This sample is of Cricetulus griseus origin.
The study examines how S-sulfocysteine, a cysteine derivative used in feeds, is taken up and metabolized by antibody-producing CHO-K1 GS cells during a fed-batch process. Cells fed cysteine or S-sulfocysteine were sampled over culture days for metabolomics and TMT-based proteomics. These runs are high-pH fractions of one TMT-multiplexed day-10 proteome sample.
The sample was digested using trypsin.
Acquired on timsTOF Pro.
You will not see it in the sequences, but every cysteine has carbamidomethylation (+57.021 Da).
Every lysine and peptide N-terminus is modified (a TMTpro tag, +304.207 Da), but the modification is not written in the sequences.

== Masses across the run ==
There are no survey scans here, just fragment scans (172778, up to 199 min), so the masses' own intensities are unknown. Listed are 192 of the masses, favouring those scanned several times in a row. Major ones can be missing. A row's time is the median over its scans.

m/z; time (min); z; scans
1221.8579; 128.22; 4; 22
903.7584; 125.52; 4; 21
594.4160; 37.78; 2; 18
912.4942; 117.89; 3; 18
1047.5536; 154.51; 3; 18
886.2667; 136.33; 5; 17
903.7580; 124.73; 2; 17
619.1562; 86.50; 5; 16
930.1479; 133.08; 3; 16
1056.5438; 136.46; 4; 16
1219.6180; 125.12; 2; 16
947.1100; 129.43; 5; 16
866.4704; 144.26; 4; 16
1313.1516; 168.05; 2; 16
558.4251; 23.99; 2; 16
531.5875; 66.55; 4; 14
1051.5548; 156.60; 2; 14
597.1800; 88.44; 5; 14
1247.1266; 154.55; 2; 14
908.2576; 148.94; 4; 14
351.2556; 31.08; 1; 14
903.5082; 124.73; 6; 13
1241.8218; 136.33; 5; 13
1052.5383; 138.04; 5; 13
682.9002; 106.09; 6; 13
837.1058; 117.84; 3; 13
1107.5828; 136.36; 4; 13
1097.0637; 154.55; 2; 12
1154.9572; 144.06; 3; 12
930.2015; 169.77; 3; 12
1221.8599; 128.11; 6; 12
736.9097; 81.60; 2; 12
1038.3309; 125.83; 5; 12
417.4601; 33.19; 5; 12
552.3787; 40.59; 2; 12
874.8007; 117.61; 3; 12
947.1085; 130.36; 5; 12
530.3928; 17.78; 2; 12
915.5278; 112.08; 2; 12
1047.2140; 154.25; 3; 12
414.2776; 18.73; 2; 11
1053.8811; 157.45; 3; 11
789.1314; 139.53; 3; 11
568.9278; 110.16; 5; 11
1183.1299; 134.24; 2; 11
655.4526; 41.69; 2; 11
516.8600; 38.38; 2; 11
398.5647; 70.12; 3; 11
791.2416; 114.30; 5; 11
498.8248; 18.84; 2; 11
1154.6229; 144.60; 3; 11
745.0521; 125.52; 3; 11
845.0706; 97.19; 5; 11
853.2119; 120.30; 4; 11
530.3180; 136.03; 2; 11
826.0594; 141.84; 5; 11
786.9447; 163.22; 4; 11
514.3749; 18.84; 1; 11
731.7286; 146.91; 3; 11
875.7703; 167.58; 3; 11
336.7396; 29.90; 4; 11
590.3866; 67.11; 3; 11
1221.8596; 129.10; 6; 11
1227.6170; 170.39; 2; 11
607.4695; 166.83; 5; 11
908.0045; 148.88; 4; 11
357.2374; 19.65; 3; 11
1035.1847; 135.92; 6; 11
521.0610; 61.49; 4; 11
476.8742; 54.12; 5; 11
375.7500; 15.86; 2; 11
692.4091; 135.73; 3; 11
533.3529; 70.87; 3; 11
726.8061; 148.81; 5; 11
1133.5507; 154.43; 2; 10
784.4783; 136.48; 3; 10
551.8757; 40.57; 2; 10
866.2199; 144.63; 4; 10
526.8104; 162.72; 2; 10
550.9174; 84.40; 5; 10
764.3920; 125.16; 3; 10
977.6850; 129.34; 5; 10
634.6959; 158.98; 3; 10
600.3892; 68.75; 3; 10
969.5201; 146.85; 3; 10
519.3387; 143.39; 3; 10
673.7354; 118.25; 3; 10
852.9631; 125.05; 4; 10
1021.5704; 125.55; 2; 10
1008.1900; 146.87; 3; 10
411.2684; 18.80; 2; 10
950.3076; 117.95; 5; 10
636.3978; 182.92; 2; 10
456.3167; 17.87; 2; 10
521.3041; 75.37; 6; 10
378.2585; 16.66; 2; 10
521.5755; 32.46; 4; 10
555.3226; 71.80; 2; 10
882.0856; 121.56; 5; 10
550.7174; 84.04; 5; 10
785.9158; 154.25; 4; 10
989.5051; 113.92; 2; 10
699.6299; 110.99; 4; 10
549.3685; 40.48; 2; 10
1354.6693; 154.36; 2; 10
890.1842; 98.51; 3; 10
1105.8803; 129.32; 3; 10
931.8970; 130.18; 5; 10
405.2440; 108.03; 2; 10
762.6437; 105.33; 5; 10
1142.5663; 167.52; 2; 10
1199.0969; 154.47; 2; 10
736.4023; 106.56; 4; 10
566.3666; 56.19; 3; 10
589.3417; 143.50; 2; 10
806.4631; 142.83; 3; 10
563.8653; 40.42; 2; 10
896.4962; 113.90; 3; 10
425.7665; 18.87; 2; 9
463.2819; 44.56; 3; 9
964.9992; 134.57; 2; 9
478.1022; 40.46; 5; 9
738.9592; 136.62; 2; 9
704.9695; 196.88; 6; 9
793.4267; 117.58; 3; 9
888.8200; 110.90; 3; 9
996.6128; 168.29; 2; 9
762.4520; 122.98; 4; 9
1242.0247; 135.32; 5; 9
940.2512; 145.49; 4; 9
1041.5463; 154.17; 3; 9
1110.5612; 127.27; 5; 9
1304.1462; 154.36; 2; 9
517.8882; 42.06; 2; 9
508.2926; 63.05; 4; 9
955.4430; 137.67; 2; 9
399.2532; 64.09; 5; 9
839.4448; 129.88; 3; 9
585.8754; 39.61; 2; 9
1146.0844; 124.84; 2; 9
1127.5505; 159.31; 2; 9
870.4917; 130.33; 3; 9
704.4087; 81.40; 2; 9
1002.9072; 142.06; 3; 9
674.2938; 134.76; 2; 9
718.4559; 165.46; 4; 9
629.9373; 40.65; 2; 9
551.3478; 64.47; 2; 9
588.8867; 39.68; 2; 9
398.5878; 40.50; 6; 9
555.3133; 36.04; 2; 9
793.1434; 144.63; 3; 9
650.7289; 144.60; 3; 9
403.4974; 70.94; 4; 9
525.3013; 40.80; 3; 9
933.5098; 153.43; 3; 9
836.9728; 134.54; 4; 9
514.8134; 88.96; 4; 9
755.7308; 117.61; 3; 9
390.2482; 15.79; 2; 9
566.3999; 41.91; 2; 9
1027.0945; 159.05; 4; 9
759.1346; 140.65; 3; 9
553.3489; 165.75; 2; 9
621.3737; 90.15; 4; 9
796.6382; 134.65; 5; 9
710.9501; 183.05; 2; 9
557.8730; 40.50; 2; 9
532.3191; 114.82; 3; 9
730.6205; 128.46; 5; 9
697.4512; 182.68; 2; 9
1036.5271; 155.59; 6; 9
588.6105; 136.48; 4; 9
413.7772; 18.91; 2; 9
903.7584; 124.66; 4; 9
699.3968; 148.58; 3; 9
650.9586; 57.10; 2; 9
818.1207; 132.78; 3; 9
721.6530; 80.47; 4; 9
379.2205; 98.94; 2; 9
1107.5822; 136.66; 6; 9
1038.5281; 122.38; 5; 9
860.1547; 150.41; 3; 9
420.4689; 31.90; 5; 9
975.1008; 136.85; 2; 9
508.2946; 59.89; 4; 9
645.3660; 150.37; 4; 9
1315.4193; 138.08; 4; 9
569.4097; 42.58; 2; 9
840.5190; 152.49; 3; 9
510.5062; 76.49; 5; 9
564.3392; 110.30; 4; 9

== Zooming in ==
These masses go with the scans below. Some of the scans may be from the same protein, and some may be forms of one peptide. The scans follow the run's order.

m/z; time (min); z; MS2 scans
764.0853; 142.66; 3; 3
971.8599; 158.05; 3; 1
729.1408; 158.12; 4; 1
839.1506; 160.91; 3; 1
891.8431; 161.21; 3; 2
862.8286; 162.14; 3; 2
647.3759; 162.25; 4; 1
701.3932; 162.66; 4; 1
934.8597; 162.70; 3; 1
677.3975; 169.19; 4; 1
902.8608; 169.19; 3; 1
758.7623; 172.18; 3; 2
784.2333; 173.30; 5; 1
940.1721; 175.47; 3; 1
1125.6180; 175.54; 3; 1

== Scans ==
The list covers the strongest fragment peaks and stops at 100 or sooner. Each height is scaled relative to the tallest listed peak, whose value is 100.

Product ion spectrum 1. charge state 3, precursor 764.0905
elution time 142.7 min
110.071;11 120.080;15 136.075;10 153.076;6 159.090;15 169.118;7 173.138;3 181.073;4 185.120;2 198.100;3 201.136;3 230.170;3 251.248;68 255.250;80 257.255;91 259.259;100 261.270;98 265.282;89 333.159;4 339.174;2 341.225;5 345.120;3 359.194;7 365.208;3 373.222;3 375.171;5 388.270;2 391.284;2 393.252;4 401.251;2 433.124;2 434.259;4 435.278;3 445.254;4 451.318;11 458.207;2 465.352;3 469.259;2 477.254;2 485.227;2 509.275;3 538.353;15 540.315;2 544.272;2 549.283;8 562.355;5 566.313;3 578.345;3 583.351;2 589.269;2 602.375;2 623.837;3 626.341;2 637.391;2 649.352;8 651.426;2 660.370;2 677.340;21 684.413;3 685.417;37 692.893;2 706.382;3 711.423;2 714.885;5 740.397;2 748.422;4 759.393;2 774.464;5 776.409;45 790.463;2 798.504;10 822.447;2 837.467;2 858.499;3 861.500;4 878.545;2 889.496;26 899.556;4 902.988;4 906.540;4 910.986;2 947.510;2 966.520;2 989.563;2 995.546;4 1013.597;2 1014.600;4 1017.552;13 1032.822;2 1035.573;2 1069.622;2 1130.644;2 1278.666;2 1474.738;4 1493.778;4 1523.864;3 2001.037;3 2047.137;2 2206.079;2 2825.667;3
What each peak is: 451.318 y1 +K | 538.353 y2 +S | 685.417 y3 +F | 798.504 y4 +I | 899.556 y5 +T | 1013.597 y6 +N | 434.259 b1 +E | 549.283 b2 +D | 677.340 b3 +Q | 776.409 b4 +V | 889.496 b5 +I | 1017.552 b6 +Q | 1130.644 b7 +L | 759.393 b4-NH3 | 1474.738 b10-H2O | 649.352 a3 | 861.500 a5 | 989.563 a6 | 375.171 int. LM[+15.9949]N | 120.080 F immonium
Sequence: EDQVIQLM[+15.9949]NTIFSK 99%
From: Dolichyl-diphosphooligosaccharide--protein glycosyltransferase subunit 2 (Rpn2, A0A9J7G620)

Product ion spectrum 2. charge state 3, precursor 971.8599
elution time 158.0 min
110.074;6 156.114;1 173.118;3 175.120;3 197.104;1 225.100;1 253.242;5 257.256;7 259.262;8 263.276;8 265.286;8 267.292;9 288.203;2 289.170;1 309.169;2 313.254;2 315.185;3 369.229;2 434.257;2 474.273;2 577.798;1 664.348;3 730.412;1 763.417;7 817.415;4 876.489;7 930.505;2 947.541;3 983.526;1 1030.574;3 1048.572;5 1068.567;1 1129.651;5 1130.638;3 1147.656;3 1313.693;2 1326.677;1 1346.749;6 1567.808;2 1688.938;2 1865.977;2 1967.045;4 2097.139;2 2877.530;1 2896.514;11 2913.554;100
What each peak is: 175.120 y1 +R | 288.203 y2 +L | 474.273 y4 +AD | 817.415 y7 +SQQ | 930.505 y8 +L | 577.798 y10++ +SH | 1326.677 y12 +TA | 1567.808 y14 +LQ | 1865.977 y17 +VQA | 1967.045 y18 +T | 434.257 b1 +E | 664.348 b3 +ET | 763.417 b4 +V | 876.489 b5 +L | 947.541 b6 +A | 1048.572 b7 +T | 1147.656 b8 +V | 1346.749 b10 +QA | 1688.938 b13 +LQT | 2097.139 b17 | 1313.693 b22++ | 1030.574 b7-H2O | 1129.651 b8-H2O | 983.526 b16-H2O++ | 2913.554 prec | 110.074 H immonium
Sequence: EETVLATVQALQTASHLSQQADLR 99%
From: Dolichyl-diphosphooligosaccharide--protein glycosyltransferase subunit 2 (Rpn2, A0A9J7G620)

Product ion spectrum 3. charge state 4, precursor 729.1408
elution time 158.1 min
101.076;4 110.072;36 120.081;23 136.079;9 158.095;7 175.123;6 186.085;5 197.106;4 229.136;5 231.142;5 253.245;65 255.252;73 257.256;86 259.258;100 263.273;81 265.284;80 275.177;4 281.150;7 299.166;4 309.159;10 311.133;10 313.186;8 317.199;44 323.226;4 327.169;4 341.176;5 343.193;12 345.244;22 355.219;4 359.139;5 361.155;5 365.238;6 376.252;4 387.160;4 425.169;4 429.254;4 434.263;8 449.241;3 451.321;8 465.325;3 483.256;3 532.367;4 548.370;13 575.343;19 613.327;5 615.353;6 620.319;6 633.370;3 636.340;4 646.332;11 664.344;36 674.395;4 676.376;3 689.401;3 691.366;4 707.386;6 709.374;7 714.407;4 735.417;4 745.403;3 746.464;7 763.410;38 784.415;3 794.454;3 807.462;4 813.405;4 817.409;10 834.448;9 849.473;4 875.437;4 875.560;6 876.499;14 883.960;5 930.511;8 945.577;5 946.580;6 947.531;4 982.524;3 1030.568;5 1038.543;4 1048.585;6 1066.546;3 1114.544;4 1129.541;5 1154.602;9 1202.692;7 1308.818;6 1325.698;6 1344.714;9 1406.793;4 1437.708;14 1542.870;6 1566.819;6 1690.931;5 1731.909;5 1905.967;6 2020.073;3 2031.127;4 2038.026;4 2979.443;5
The same neutral mass as scan 2, at another charge and at about the same time. Shared peaks include scan 2's b1, b3, b4, b5, b6, b7, y7 and y8.
What each peak is: 817.409 y7 | 930.511 y8 +L | 1154.602 y10 +SH | 613.327 y11++ +A | 784.415 y14++ +LQT | 883.960 y16++ +QA | 434.263 b1 +E | 664.344 b3 +ET | 763.410 b4 +V | 876.499 b5 +L | 947.531 b6 +A | 1048.585 b7 +T | 158.095 y1-NH3 | 1437.708 y13-NH3 | 875.437 y16-NH3++ | 2020.073 y19-H2O | 646.332 b3-H2O | 745.403 b4-H2O | 1030.568 b7-H2O | 636.340 a3 | 735.417 a4 | 110.072 H immonium
Sequence: EETVLATVQALQTASHLSQQADLR 99%
From: Dolichyl-diphosphooligosaccharide--protein glycosyltransferase subunit 2 (Rpn2, A0A9J7G620)

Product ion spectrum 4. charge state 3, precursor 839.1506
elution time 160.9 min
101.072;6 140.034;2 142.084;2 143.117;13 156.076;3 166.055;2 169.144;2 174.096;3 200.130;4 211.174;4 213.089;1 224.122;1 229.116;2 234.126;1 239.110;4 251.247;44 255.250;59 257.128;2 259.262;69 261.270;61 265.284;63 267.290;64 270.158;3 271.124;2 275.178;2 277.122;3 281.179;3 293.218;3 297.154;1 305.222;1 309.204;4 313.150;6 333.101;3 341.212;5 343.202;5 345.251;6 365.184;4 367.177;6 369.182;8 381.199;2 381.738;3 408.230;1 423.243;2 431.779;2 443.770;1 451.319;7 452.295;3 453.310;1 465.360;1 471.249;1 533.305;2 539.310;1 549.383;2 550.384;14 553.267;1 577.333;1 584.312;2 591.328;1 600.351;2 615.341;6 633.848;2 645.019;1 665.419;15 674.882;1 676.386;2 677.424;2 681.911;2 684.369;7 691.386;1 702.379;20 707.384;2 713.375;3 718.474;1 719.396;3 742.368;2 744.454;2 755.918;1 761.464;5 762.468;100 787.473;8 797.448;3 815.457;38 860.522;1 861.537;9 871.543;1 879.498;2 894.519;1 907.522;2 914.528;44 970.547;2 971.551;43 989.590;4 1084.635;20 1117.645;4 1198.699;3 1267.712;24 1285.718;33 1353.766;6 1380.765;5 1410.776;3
What each peak is: 451.319 y1 +K | 550.384 y2 +V | 665.419 y3 +D | 762.468 y4 +P | 381.738 y4++ | 861.537 y5 +V | 989.590 y6 +Q | 1117.645 y8 +GA | 907.522 y15++ | 615.341 b2 +FY | 702.379 b3 +S | 815.457 b4 +I | 914.528 b5 +V | 971.551 b6 +G | 1084.635 b7 +L | 1198.699 b8 +N | 1285.718 b9 +S | 744.454 y4-H2O | 684.369 b3-H2O | 797.448 b4-H2O | 1267.712 b9-H2O | 1380.765 b10-H2O | 213.089 int. PD | 101.072 Q immonium
Sequence: FYSIVGLNSLGAQVPDVK 99%
From: Dolichyl-diphosphooligosaccharide--protein glycosyltransferase subunit 2 (Rpn2, A0A9J7G620)

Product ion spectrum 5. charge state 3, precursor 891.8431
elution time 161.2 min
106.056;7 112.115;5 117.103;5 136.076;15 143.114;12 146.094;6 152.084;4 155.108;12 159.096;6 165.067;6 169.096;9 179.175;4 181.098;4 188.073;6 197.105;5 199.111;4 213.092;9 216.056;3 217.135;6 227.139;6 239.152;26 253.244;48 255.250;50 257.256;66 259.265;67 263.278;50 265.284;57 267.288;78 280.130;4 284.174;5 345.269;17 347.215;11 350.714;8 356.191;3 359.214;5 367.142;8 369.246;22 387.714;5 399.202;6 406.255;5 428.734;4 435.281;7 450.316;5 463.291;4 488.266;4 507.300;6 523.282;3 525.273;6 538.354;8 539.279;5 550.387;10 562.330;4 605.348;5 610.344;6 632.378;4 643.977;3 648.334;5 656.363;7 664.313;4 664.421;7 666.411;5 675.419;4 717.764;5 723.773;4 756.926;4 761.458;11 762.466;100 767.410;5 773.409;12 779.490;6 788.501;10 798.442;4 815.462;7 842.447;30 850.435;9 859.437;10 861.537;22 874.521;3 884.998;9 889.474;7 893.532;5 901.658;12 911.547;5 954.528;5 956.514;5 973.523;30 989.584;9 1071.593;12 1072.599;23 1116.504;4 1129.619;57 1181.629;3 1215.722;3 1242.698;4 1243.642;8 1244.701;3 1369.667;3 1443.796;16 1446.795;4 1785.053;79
Relative to scan 4, the neutral mass is about 158.08 Da heavier. Shared peaks include that scan's y2, y4, y5 and y6. Moved by the same mass: scan 4's b2 to 773.409 (b4 here), b4 to 973.523 (b6 here), b5 to 1072.599 (b7 here), b6 to 1129.619 (b8 here), b7 to 1242.698 (b9 here).
What each peak is: 550.387 y2 +VK | 762.466 y4 +PD | 861.537 y5 +V | 989.584 y6 +Q | 463.291 b2 +SA | 610.344 b3 +F | 773.409 b4 +Y | 973.523 b6 +SI | 1072.599 b7 +V | 1129.619 b8 +G | 1242.698 b9 +L | 1443.796 b11 +NS | 842.447 b5-H2O | 435.281 a2 | 356.191 int. GAQV | 136.076 Y immonium
Sequence: SAFYSIVGLNSLGAQVPDVK 99%
From: Dolichyl-diphosphooligosaccharide--protein glycosyltransferase subunit 2 (Rpn2, A0A9J7G620)

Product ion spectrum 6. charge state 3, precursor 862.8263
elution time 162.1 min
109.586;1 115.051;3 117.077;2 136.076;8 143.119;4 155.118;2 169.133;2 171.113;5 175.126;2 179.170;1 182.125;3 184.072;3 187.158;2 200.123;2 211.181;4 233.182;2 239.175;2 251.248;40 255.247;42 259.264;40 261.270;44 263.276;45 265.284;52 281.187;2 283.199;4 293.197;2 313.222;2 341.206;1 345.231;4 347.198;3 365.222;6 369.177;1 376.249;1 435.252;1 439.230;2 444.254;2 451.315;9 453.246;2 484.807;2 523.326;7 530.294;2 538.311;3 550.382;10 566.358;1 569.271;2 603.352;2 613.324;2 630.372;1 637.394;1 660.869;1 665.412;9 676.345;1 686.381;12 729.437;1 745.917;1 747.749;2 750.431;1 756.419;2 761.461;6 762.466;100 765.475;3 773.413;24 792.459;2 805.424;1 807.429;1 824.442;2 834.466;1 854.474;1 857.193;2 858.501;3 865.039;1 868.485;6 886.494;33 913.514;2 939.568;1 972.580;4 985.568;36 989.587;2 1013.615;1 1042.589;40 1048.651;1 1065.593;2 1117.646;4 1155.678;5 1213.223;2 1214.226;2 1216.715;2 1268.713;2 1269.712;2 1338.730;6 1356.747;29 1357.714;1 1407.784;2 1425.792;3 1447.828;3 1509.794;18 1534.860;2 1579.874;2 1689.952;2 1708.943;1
Against scan 4, this peptide measures about 71.03 Da heavier. The peaks in common include that scan's y1, y2, y3, y4, y6 and y8. Moved by the same mass: that scan's b2 to 686.381 (b3 here), b3 to 773.413 (b4 here), b4 to 886.494 (b5 here), b5 to 985.568 (b6 here), b6 to 1042.589 (b7 here).
What each peak is: 451.315 y1 +K | 550.382 y2 +V | 665.412 y3 +D | 762.466 y4 +P | 989.587 y6 +QV | 1117.646 y8 +GA | 376.249 b1 +A | 523.326 b2 +F | 686.381 b3 +Y | 773.413 b4 +S | 886.494 b5 +I | 985.568 b6 +V | 1042.589 b7 +G | 1155.678 b8 +L | 1269.712 b9 +N | 1356.747 b10 +S | 972.580 y6-NH3 | 792.459 y13-H2O++ | 868.485 b5-H2O | 1338.730 b10-H2O | 1579.874 b13-H2O | 1708.943 b14-NH3 | 858.501 a5 | 143.119 int. GL-CO | 171.113 int. GL | 136.076 Y immonium
Sequence: AFYSIVGLNSLGAQVPDVK 99%
From: Dolichyl-diphosphooligosaccharide--protein glycosyltransferase subunit 2 (Rpn2, A0A9J7G620)

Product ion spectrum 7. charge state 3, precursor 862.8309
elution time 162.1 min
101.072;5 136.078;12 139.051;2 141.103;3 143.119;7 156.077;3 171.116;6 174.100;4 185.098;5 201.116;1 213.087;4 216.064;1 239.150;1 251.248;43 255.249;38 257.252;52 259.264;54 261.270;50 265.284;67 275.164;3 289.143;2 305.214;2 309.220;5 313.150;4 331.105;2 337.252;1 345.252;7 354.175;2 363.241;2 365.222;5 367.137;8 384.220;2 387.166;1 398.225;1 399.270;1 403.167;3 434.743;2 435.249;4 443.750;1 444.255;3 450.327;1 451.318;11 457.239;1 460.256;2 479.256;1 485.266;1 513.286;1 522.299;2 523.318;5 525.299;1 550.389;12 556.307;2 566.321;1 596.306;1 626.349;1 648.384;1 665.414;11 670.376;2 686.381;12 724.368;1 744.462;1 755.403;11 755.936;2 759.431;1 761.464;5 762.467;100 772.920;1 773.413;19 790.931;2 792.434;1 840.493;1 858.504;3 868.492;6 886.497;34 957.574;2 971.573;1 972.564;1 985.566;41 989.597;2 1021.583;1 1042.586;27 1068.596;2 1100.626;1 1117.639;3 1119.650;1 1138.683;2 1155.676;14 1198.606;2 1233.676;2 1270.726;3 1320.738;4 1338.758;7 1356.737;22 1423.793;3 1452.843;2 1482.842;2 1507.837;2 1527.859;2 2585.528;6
The same precursor as scan 6 and at about the same time. Shared peaks include scan 6's b7, b8, b10, y1, y2, y3, y4 and y6.
What each peak is: 451.318 y1 +K | 550.389 y2 +V | 665.414 y3 +D | 762.467 y4 +P | 989.597 y6 +QV | 523.318 b2 +AF | 686.381 b3 +Y | 773.413 b4 +S | 886.497 b5 +I | 985.566 b6 +V | 1042.586 b7 +G | 1155.676 b8 +L | 1356.737 b10 +NS | 648.384 y3-NH3 | 744.462 y4-H2O | 971.573 y6-H2O | 972.564 y6-NH3 | 1100.626 y8-NH3 | 1527.859 y12-NH3 | 755.403 b4-H2O | 868.492 b5-H2O | 858.504 a5 | 957.574 a6 | 213.087 int. PD | 384.220 int. VGLN | 101.072 Q immonium | 305.214 cleaved tag
Sequence: AFYSIVGLNSLGAQVPDVK 99%
From: Dolichyl-diphosphooligosaccharide--protein glycosyltransferase subunit 2 (Rpn2, A0A9J7G620)

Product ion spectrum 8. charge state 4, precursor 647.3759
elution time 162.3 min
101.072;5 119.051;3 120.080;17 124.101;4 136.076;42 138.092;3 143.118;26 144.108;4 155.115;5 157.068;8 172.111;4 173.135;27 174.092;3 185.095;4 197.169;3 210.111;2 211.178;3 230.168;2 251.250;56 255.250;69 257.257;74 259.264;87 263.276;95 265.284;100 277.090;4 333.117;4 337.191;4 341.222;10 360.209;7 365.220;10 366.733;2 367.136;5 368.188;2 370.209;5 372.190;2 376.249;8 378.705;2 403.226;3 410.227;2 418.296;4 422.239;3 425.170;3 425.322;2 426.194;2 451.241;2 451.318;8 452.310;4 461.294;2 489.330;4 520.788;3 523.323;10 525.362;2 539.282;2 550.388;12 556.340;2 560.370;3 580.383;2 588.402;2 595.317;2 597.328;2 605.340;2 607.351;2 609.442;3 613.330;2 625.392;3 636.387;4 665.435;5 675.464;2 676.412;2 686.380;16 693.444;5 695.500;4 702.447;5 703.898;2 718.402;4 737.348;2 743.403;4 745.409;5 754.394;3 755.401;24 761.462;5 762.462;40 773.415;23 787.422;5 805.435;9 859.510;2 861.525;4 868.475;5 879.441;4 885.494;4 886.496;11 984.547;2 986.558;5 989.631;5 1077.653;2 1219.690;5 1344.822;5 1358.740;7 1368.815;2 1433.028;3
The same neutral mass as scan 7, at another charge and at about the same time. Shared peaks include that scan's b2, b3, b4, b5, y1, y2 and y4.
What each peak is: 451.318 y1 +K | 550.388 y2 +V | 762.462 y4 +PD | 861.525 y5 +V | 376.249 b1 +A | 523.323 b2 +F | 686.380 b3 +Y | 773.415 b4 +S | 886.496 b5 +I | 607.351 y9-NH3++ | 755.401 b4-H2O | 868.475 b5-H2O | 370.209 int. LGAQ | 101.072 Q immonium | 120.080 F immonium | 136.076 Y immonium
Sequence: AFYSIVGLNSLGAQVPDVK 99%
From: Dolichyl-diphosphooligosaccharide--protein glycosyltransferase subunit 2 (Rpn2, A0A9J7G620)

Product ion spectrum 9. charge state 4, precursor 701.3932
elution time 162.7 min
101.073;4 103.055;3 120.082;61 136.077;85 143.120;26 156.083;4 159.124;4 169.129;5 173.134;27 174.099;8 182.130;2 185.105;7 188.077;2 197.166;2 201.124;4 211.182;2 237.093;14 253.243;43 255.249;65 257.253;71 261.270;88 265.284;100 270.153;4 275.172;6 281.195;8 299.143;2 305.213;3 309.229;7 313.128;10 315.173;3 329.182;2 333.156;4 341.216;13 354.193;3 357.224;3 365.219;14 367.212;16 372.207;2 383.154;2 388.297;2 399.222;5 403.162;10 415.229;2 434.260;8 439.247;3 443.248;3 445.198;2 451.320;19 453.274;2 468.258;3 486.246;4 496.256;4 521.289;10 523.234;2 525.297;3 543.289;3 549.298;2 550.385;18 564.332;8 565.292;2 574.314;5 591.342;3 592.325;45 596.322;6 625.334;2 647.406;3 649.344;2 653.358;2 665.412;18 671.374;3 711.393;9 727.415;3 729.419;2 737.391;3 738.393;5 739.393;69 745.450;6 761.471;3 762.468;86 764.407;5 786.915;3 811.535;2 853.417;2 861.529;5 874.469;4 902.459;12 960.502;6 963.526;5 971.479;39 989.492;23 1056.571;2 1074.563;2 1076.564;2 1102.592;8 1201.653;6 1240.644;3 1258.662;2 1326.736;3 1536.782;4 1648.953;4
Against scan 5, this peptide measures about 129.04 Da heavier. The peaks in common include that scan's y2, y4 and y5. Moved by the same mass: scan 5's b2 to 592.325 (b3 here), b3 to 739.393 (b4 here), b4 to 902.459 (b5 here), b7 to 1201.653 (b8 here), b8 to 1258.662 (b9 here).
What each peak is: 451.320 y1 +K | 550.385 y2 +V | 665.412 y3 +D | 762.468 y4 +P | 861.529 y5 +V | 434.260 b1 +E | 521.289 b2 +S | 592.325 b3 +A | 739.393 b4 +F | 902.459 b5 +Y | 989.492 b6 +S | 1201.653 b8 +IV | 1258.662 b9 +G | 647.406 y3-H2O | 745.450 y4-NH3 | 574.314 b3-H2O | 971.479 b6-H2O | 1240.644 b9-H2O | 564.332 a3 | 874.469 a5 | 201.124 int. SI | 329.182 int. SLGA | 120.082 F immonium | 136.077 Y immonium | 305.213 cleaved tag
Sequence: ESAFYSIVGLNSLGAQVPDVK 99%
From: Dolichyl-diphosphooligosaccharide--protein glycosyltransferase subunit 2 (Rpn2, A0A9J7G620)

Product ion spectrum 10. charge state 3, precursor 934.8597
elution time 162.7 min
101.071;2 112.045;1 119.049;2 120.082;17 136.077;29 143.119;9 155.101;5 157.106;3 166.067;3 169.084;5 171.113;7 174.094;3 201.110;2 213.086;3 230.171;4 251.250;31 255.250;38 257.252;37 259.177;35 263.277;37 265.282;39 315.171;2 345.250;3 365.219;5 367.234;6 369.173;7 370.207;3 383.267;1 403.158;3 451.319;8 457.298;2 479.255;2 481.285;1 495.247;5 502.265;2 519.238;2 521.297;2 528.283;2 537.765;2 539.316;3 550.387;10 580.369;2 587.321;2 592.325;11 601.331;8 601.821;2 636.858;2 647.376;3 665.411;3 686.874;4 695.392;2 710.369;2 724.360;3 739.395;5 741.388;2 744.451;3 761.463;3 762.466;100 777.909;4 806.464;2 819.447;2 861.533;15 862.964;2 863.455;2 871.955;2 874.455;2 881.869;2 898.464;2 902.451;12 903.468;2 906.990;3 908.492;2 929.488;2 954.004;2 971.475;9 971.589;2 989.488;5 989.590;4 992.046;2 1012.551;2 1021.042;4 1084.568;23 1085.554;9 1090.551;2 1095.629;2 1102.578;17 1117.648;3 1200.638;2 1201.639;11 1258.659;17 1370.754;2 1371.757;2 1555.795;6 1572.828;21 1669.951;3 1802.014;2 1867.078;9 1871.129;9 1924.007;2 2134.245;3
Same neutral mass as scan 9, at another charge and at about the same time. Shared peaks include that scan's b6, b8, b9, y1, y2, y3, y4 and y5.
What each peak is: 451.319 y1 +K | 550.387 y2 +V | 665.411 y3 +D | 762.466 y4 +P | 861.533 y5 +V | 989.590 y6 +Q | 1117.648 y8 +GA | 521.297 b2 +ES | 592.325 b3 +A | 739.395 b4 +F | 902.451 b5 +Y | 989.488 b6 +S | 1102.578 b7 +I | 1201.639 b8 +V | 1258.659 b9 +G | 1371.757 b10 +L | 1572.828 b12 +NS | 744.451 y4-H2O | 971.589 y6-H2O | 971.475 b6-H2O | 1084.568 b7-H2O | 1555.795 b12-NH3 | 1924.007 b16-H2O | 874.455 a5 | 143.119 int. GL-CO | 171.113 int. GL | 213.086 int. PD | 370.207 int. LGAQ | 383.267 int. IVGL | 101.071 Q immonium | 120.082 F immonium | 136.077 Y immonium
Sequence: ESAFYSIVGLNSLGAQVPDVK 99%
From: Dolichyl-diphosphooligosaccharide--protein glycosyltransferase subunit 2 (Rpn2, A0A9J7G620)

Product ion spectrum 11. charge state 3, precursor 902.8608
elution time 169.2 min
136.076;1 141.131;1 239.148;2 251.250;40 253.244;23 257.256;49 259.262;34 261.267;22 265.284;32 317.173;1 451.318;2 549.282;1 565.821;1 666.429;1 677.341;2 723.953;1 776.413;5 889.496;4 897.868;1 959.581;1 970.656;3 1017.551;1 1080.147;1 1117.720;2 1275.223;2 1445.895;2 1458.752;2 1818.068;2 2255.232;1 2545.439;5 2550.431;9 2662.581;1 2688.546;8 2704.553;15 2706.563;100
Compared with scan 1, this peptide measures about 416.31 Da heavier. The peaks in common include scan 1's b2, b3, b4, b5, b6 and y1.
What each peak is: 451.318 y1 +K | 970.656 y3 +SK | 1117.720 y4 +F | 666.429 y6++ +TI | 1445.895 y7 +N | 1818.068 y10 +QLM | 549.282 b2 +ED | 677.341 b3 +Q | 776.413 b4 +V | 889.496 b5 +I | 1017.551 b6 +Q | 1458.752 b10-H2O | 2706.563 prec
Sequence: EDQVIQLMNTIFSKK 90%
From: Dolichyl-diphosphooligosaccharide--protein glycosyltransferase subunit 2 (Rpn2, A0A9J7G620)

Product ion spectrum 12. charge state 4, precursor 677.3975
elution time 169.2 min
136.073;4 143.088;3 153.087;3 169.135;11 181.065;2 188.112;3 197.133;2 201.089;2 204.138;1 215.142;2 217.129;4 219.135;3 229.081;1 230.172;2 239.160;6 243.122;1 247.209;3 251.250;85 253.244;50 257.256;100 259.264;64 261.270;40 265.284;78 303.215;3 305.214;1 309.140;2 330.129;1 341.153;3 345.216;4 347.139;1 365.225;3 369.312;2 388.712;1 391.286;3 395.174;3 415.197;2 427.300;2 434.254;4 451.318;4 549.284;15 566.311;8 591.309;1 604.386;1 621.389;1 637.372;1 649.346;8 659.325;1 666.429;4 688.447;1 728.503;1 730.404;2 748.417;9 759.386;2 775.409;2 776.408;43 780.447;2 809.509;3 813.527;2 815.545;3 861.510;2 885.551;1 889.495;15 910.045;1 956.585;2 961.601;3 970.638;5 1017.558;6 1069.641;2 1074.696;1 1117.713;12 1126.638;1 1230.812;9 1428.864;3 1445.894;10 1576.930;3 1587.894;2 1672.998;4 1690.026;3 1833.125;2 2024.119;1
The same neutral mass as scan 11, at another charge and at about the same time. Shared peaks include scan 11's b4, b5, b6, y1, y3, y4, y6++ and y7.
What each peak is: 451.318 y1 +K | 970.638 y3 +SK | 1117.713 y4 +F | 1230.812 y5 +I | 666.429 y6++ +T | 1445.894 y7 +N | 1576.930 y8 +M | 1690.026 y9 +L | 434.254 b1 +E | 549.284 b2 +D | 776.408 b4 +QV | 889.495 b5 +I | 1017.558 b6 +Q | 1428.864 y7-NH3 | 780.447 y8-NH3++ | 1672.998 y9-NH3 | 659.325 b3-H2O | 759.386 b4-NH3 | 649.346 a3 | 748.417 a4 | 347.139 int. MNT | 305.214 cleaved tag
Sequence: EDQVIQLMNTIFSKK 99%
From: Dolichyl-diphosphooligosaccharide--protein glycosyltransferase subunit 2 (Rpn2, A0A9J7G620)

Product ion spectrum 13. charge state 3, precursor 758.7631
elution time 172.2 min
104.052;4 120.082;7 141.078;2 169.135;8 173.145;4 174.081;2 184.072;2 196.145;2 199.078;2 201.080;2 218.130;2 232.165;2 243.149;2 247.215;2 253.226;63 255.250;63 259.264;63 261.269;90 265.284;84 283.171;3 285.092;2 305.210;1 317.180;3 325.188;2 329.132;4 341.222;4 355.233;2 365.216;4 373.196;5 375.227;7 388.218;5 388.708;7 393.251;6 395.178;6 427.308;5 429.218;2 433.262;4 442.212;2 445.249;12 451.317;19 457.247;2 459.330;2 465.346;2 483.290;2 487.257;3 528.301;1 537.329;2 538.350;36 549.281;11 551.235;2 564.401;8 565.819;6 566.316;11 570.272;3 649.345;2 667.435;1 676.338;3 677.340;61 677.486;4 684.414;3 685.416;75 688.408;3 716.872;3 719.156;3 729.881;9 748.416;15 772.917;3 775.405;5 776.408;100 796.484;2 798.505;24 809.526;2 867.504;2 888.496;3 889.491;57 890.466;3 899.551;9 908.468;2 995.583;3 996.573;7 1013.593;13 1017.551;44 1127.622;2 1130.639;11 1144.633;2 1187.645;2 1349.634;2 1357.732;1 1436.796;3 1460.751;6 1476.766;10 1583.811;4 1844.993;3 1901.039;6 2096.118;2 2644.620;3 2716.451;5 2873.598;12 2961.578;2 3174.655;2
Compared with scan 1, the neutral mass is about 15.98 Da lighter. The peaks in common include that scan's b6, b7, y1, y2, y3, y4, y5 and y6.
What each peak is: 451.317 y1 +K | 538.350 y2 +S | 685.416 y3 +F | 798.505 y4 +I | 899.551 y5 +T | 1013.593 y6 +N | 1144.633 y7 +M | 549.281 b2 +ED | 677.340 b3 +Q | 776.408 b4 +V | 889.491 b5 +I | 1017.551 b6 +Q | 1130.639 b7 +L | 1476.766 b10 +MNT | 995.583 y6-H2O | 996.573 y6-NH3 | 649.345 a3 | 748.416 a4 | 355.233 int. IQL | 104.052 M immonium | 120.082 F immonium
Sequence: EDQVIQLMNTIFSK 99%
From: Dolichyl-diphosphooligosaccharide--protein glycosyltransferase subunit 2 (Rpn2, A0A9J7G620)

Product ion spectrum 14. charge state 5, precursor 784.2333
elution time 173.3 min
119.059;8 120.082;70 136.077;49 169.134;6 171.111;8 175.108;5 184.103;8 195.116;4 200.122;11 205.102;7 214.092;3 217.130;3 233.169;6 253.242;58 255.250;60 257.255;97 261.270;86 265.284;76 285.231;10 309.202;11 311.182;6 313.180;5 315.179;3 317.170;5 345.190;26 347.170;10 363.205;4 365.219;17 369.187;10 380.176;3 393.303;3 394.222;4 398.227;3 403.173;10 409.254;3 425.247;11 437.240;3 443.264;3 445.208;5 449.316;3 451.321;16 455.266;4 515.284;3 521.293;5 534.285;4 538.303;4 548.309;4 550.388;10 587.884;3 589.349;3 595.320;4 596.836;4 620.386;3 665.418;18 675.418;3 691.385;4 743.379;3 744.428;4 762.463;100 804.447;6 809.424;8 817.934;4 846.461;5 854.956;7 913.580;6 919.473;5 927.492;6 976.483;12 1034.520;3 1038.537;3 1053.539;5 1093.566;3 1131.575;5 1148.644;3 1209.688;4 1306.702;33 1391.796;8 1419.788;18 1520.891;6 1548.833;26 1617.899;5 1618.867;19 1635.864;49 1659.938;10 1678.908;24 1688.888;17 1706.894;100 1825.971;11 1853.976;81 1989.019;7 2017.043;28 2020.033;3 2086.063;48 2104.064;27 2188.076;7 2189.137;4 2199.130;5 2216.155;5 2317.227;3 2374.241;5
Relative to scan 10, the neutral mass is about 1114.57 Da heavier. The peaks in common include that scan's y1, y2, y3 and y4. Shifted by that mass: that scan's b2 to 1635.864 (b12 here), b3 to 1706.894 (b13 here), b4 to 1853.976 (b14 here), b5 to 2017.043 (b15 here), b6 to 2104.064 (b16 here).
What each peak is: 451.321 y1 +K | 550.388 y2 +V | 665.418 y3 +D | 762.463 y4 +P | 691.385 b4 | 596.836 b8++ | 1306.702 b9 +N | 1419.788 b10 +L | 1548.833 b11 +E | 1635.864 b12 +S | 1706.894 b13 +A | 1853.976 b14 +F | 927.492 b14++ | 2017.043 b15 +Y | 2104.064 b16 +S | 1618.867 b12-NH3 | 809.424 b12-H2O++ | 1688.888 b13-H2O | 2086.063 b16-H2O | 2199.130 b17-H2O | 1391.796 a10 | 1678.908 a13 | 1825.971 a14 | 171.111 int. GL | 369.187 int. DRP | 120.082 F immonium | 136.077 Y immonium
Sequence: ASLDRPFTNLESAFYSIVGLNSLGAQVPDVK 90%
From: Dolichyl-diphosphooligosaccharide--protein glycosyltransferase subunit 2 (Rpn2, A0A9J7G620)

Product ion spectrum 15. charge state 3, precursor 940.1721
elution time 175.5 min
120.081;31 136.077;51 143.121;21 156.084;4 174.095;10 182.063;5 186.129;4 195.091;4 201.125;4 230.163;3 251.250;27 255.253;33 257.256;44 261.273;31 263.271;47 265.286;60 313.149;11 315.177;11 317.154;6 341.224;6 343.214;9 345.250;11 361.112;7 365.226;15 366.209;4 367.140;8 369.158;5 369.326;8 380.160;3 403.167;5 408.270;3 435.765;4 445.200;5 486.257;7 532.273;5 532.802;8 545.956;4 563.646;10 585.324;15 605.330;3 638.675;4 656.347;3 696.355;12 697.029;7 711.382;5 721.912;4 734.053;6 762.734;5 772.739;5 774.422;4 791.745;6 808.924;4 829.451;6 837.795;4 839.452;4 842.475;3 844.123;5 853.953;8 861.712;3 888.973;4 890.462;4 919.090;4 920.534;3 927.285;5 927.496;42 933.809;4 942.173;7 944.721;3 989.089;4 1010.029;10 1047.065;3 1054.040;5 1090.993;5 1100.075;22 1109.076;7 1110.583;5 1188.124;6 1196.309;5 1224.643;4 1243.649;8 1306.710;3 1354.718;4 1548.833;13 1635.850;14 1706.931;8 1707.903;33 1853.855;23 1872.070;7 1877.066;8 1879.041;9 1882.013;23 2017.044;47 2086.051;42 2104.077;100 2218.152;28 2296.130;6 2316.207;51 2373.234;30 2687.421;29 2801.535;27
Compared with scan 14, this peptide measures about 1098.64 Da lighter. Shared peaks include that scan's b9, b11, b12, b13, b14++, b15 and b16.
What each peak is: 1306.710 b9 | 1548.833 b11 +LE | 1635.850 b12 +S | 1706.931 b13 +A | 853.953 b13++ | 927.496 b14++ +F | 2017.044 b15 +Y | 2104.077 b16 +S | 1109.076 b17++ +I | 2316.207 b18 +V | 2373.234 b19 +G | 1243.649 b20++ +L | 2687.421 b22 +NS | 201.125 y2-H2O | 486.257 y5-NH3 | 585.324 y6-NH3 | 2086.051 b16-H2O | 1100.075 b17-H2O++ | 120.081 F immonium | 136.077 Y immonium
Sequence: ASLDRPFTNLESAFYSIVGLNSL 95%
From: Dolichyl-diphosphooligosaccharide--protein glycosyltransferase subunit 2 (Rpn2, A0A9J7G620)

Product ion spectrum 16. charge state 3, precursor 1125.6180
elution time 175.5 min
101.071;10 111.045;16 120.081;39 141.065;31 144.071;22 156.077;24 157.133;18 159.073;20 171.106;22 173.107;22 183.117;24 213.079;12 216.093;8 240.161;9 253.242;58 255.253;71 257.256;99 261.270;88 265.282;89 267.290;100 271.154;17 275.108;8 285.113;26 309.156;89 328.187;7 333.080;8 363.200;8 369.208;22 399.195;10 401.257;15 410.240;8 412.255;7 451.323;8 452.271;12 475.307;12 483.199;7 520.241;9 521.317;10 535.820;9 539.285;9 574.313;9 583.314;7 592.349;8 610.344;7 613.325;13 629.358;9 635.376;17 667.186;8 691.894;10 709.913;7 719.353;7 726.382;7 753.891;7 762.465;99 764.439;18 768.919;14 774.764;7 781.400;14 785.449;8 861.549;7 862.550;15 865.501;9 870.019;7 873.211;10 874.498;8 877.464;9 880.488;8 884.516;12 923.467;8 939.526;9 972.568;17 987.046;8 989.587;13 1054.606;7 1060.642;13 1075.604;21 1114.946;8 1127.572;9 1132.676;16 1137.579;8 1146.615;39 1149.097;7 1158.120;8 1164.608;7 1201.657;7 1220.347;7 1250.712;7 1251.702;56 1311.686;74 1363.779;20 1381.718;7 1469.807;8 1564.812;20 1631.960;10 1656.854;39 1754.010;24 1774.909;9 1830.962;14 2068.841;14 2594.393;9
Relative to scan 14, the neutral mass is about 542.30 Da lighter. Shared peaks include that scan's y1 and y4. Moved by the same mass: scan 14's b13 to 1164.608 (b8 here), b14 to 1311.686 (b9 here).
What each peak is: 451.323 y1 +K | 762.465 y4 +PDV | 861.549 y5 +V | 989.587 y6 +Q | 1060.642 y7 +A | 764.439 b4 | 1164.608 b8 | 1311.686 b9 +F | 1830.962 b14 | 972.568 y6-NH3 | 2594.393 y22-NH3 | 1146.615 b8-H2O | 1656.854 b12-H2O | 101.071 Q immonium | 120.081 F immonium
Sequence: PFTNLESAFYSIVGLNSLGAQVPDVK 90%
From: Dolichyl-diphosphooligosaccharide--protein glycosyltransferase subunit 2 (Rpn2, A0A9J7G620)

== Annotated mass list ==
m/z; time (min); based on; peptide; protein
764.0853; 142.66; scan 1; EDQVIQLM[+15.9949]NTIFSK; Rpn2
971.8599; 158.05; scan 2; EETVLATVQALQTASHLSQQADLR; Rpn2
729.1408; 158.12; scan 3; EETVLATVQALQTASHLSQQADLR; Rpn2
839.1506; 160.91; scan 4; FYSIVGLNSLGAQVPDVK; Rpn2
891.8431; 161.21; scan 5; SAFYSIVGLNSLGAQVPDVK; Rpn2
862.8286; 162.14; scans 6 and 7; AFYSIVGLNSLGAQVPDVK; Rpn2
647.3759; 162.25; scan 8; AFYSIVGLNSLGAQVPDVK; Rpn2
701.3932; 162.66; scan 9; ESAFYSIVGLNSLGAQVPDVK; Rpn2
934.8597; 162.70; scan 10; ESAFYSIVGLNSLGAQVPDVK; Rpn2
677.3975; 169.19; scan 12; EDQVIQLMNTIFSKK; Rpn2
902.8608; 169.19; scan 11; EDQVIQLMNTIFSKK; Rpn2
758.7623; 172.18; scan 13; EDQVIQLMNTIFSK; Rpn2
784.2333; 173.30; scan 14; ASLDRPFTNLESAFYSIVGLNSLGAQVPDVK; Rpn2
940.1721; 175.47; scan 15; ASLDRPFTNLESAFYSIVGLNSL; Rpn2
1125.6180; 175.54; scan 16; PFTNLESAFYSIVGLNSLGAQVPDVK; Rpn2

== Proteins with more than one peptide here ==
- Scans 1, 2, 3, 4, 5, 6, 7, 8, 9, 10, 11, 12, 13, 14, 15 and 16: 10 peptides of Dolichyl-diphosphooligosaccharide--protein glycosyltransferase subunit 2 (Rpn2, A0A9J7G620). These scans cover residues 39-69, 155-178 and 230-244 of its 660 residues.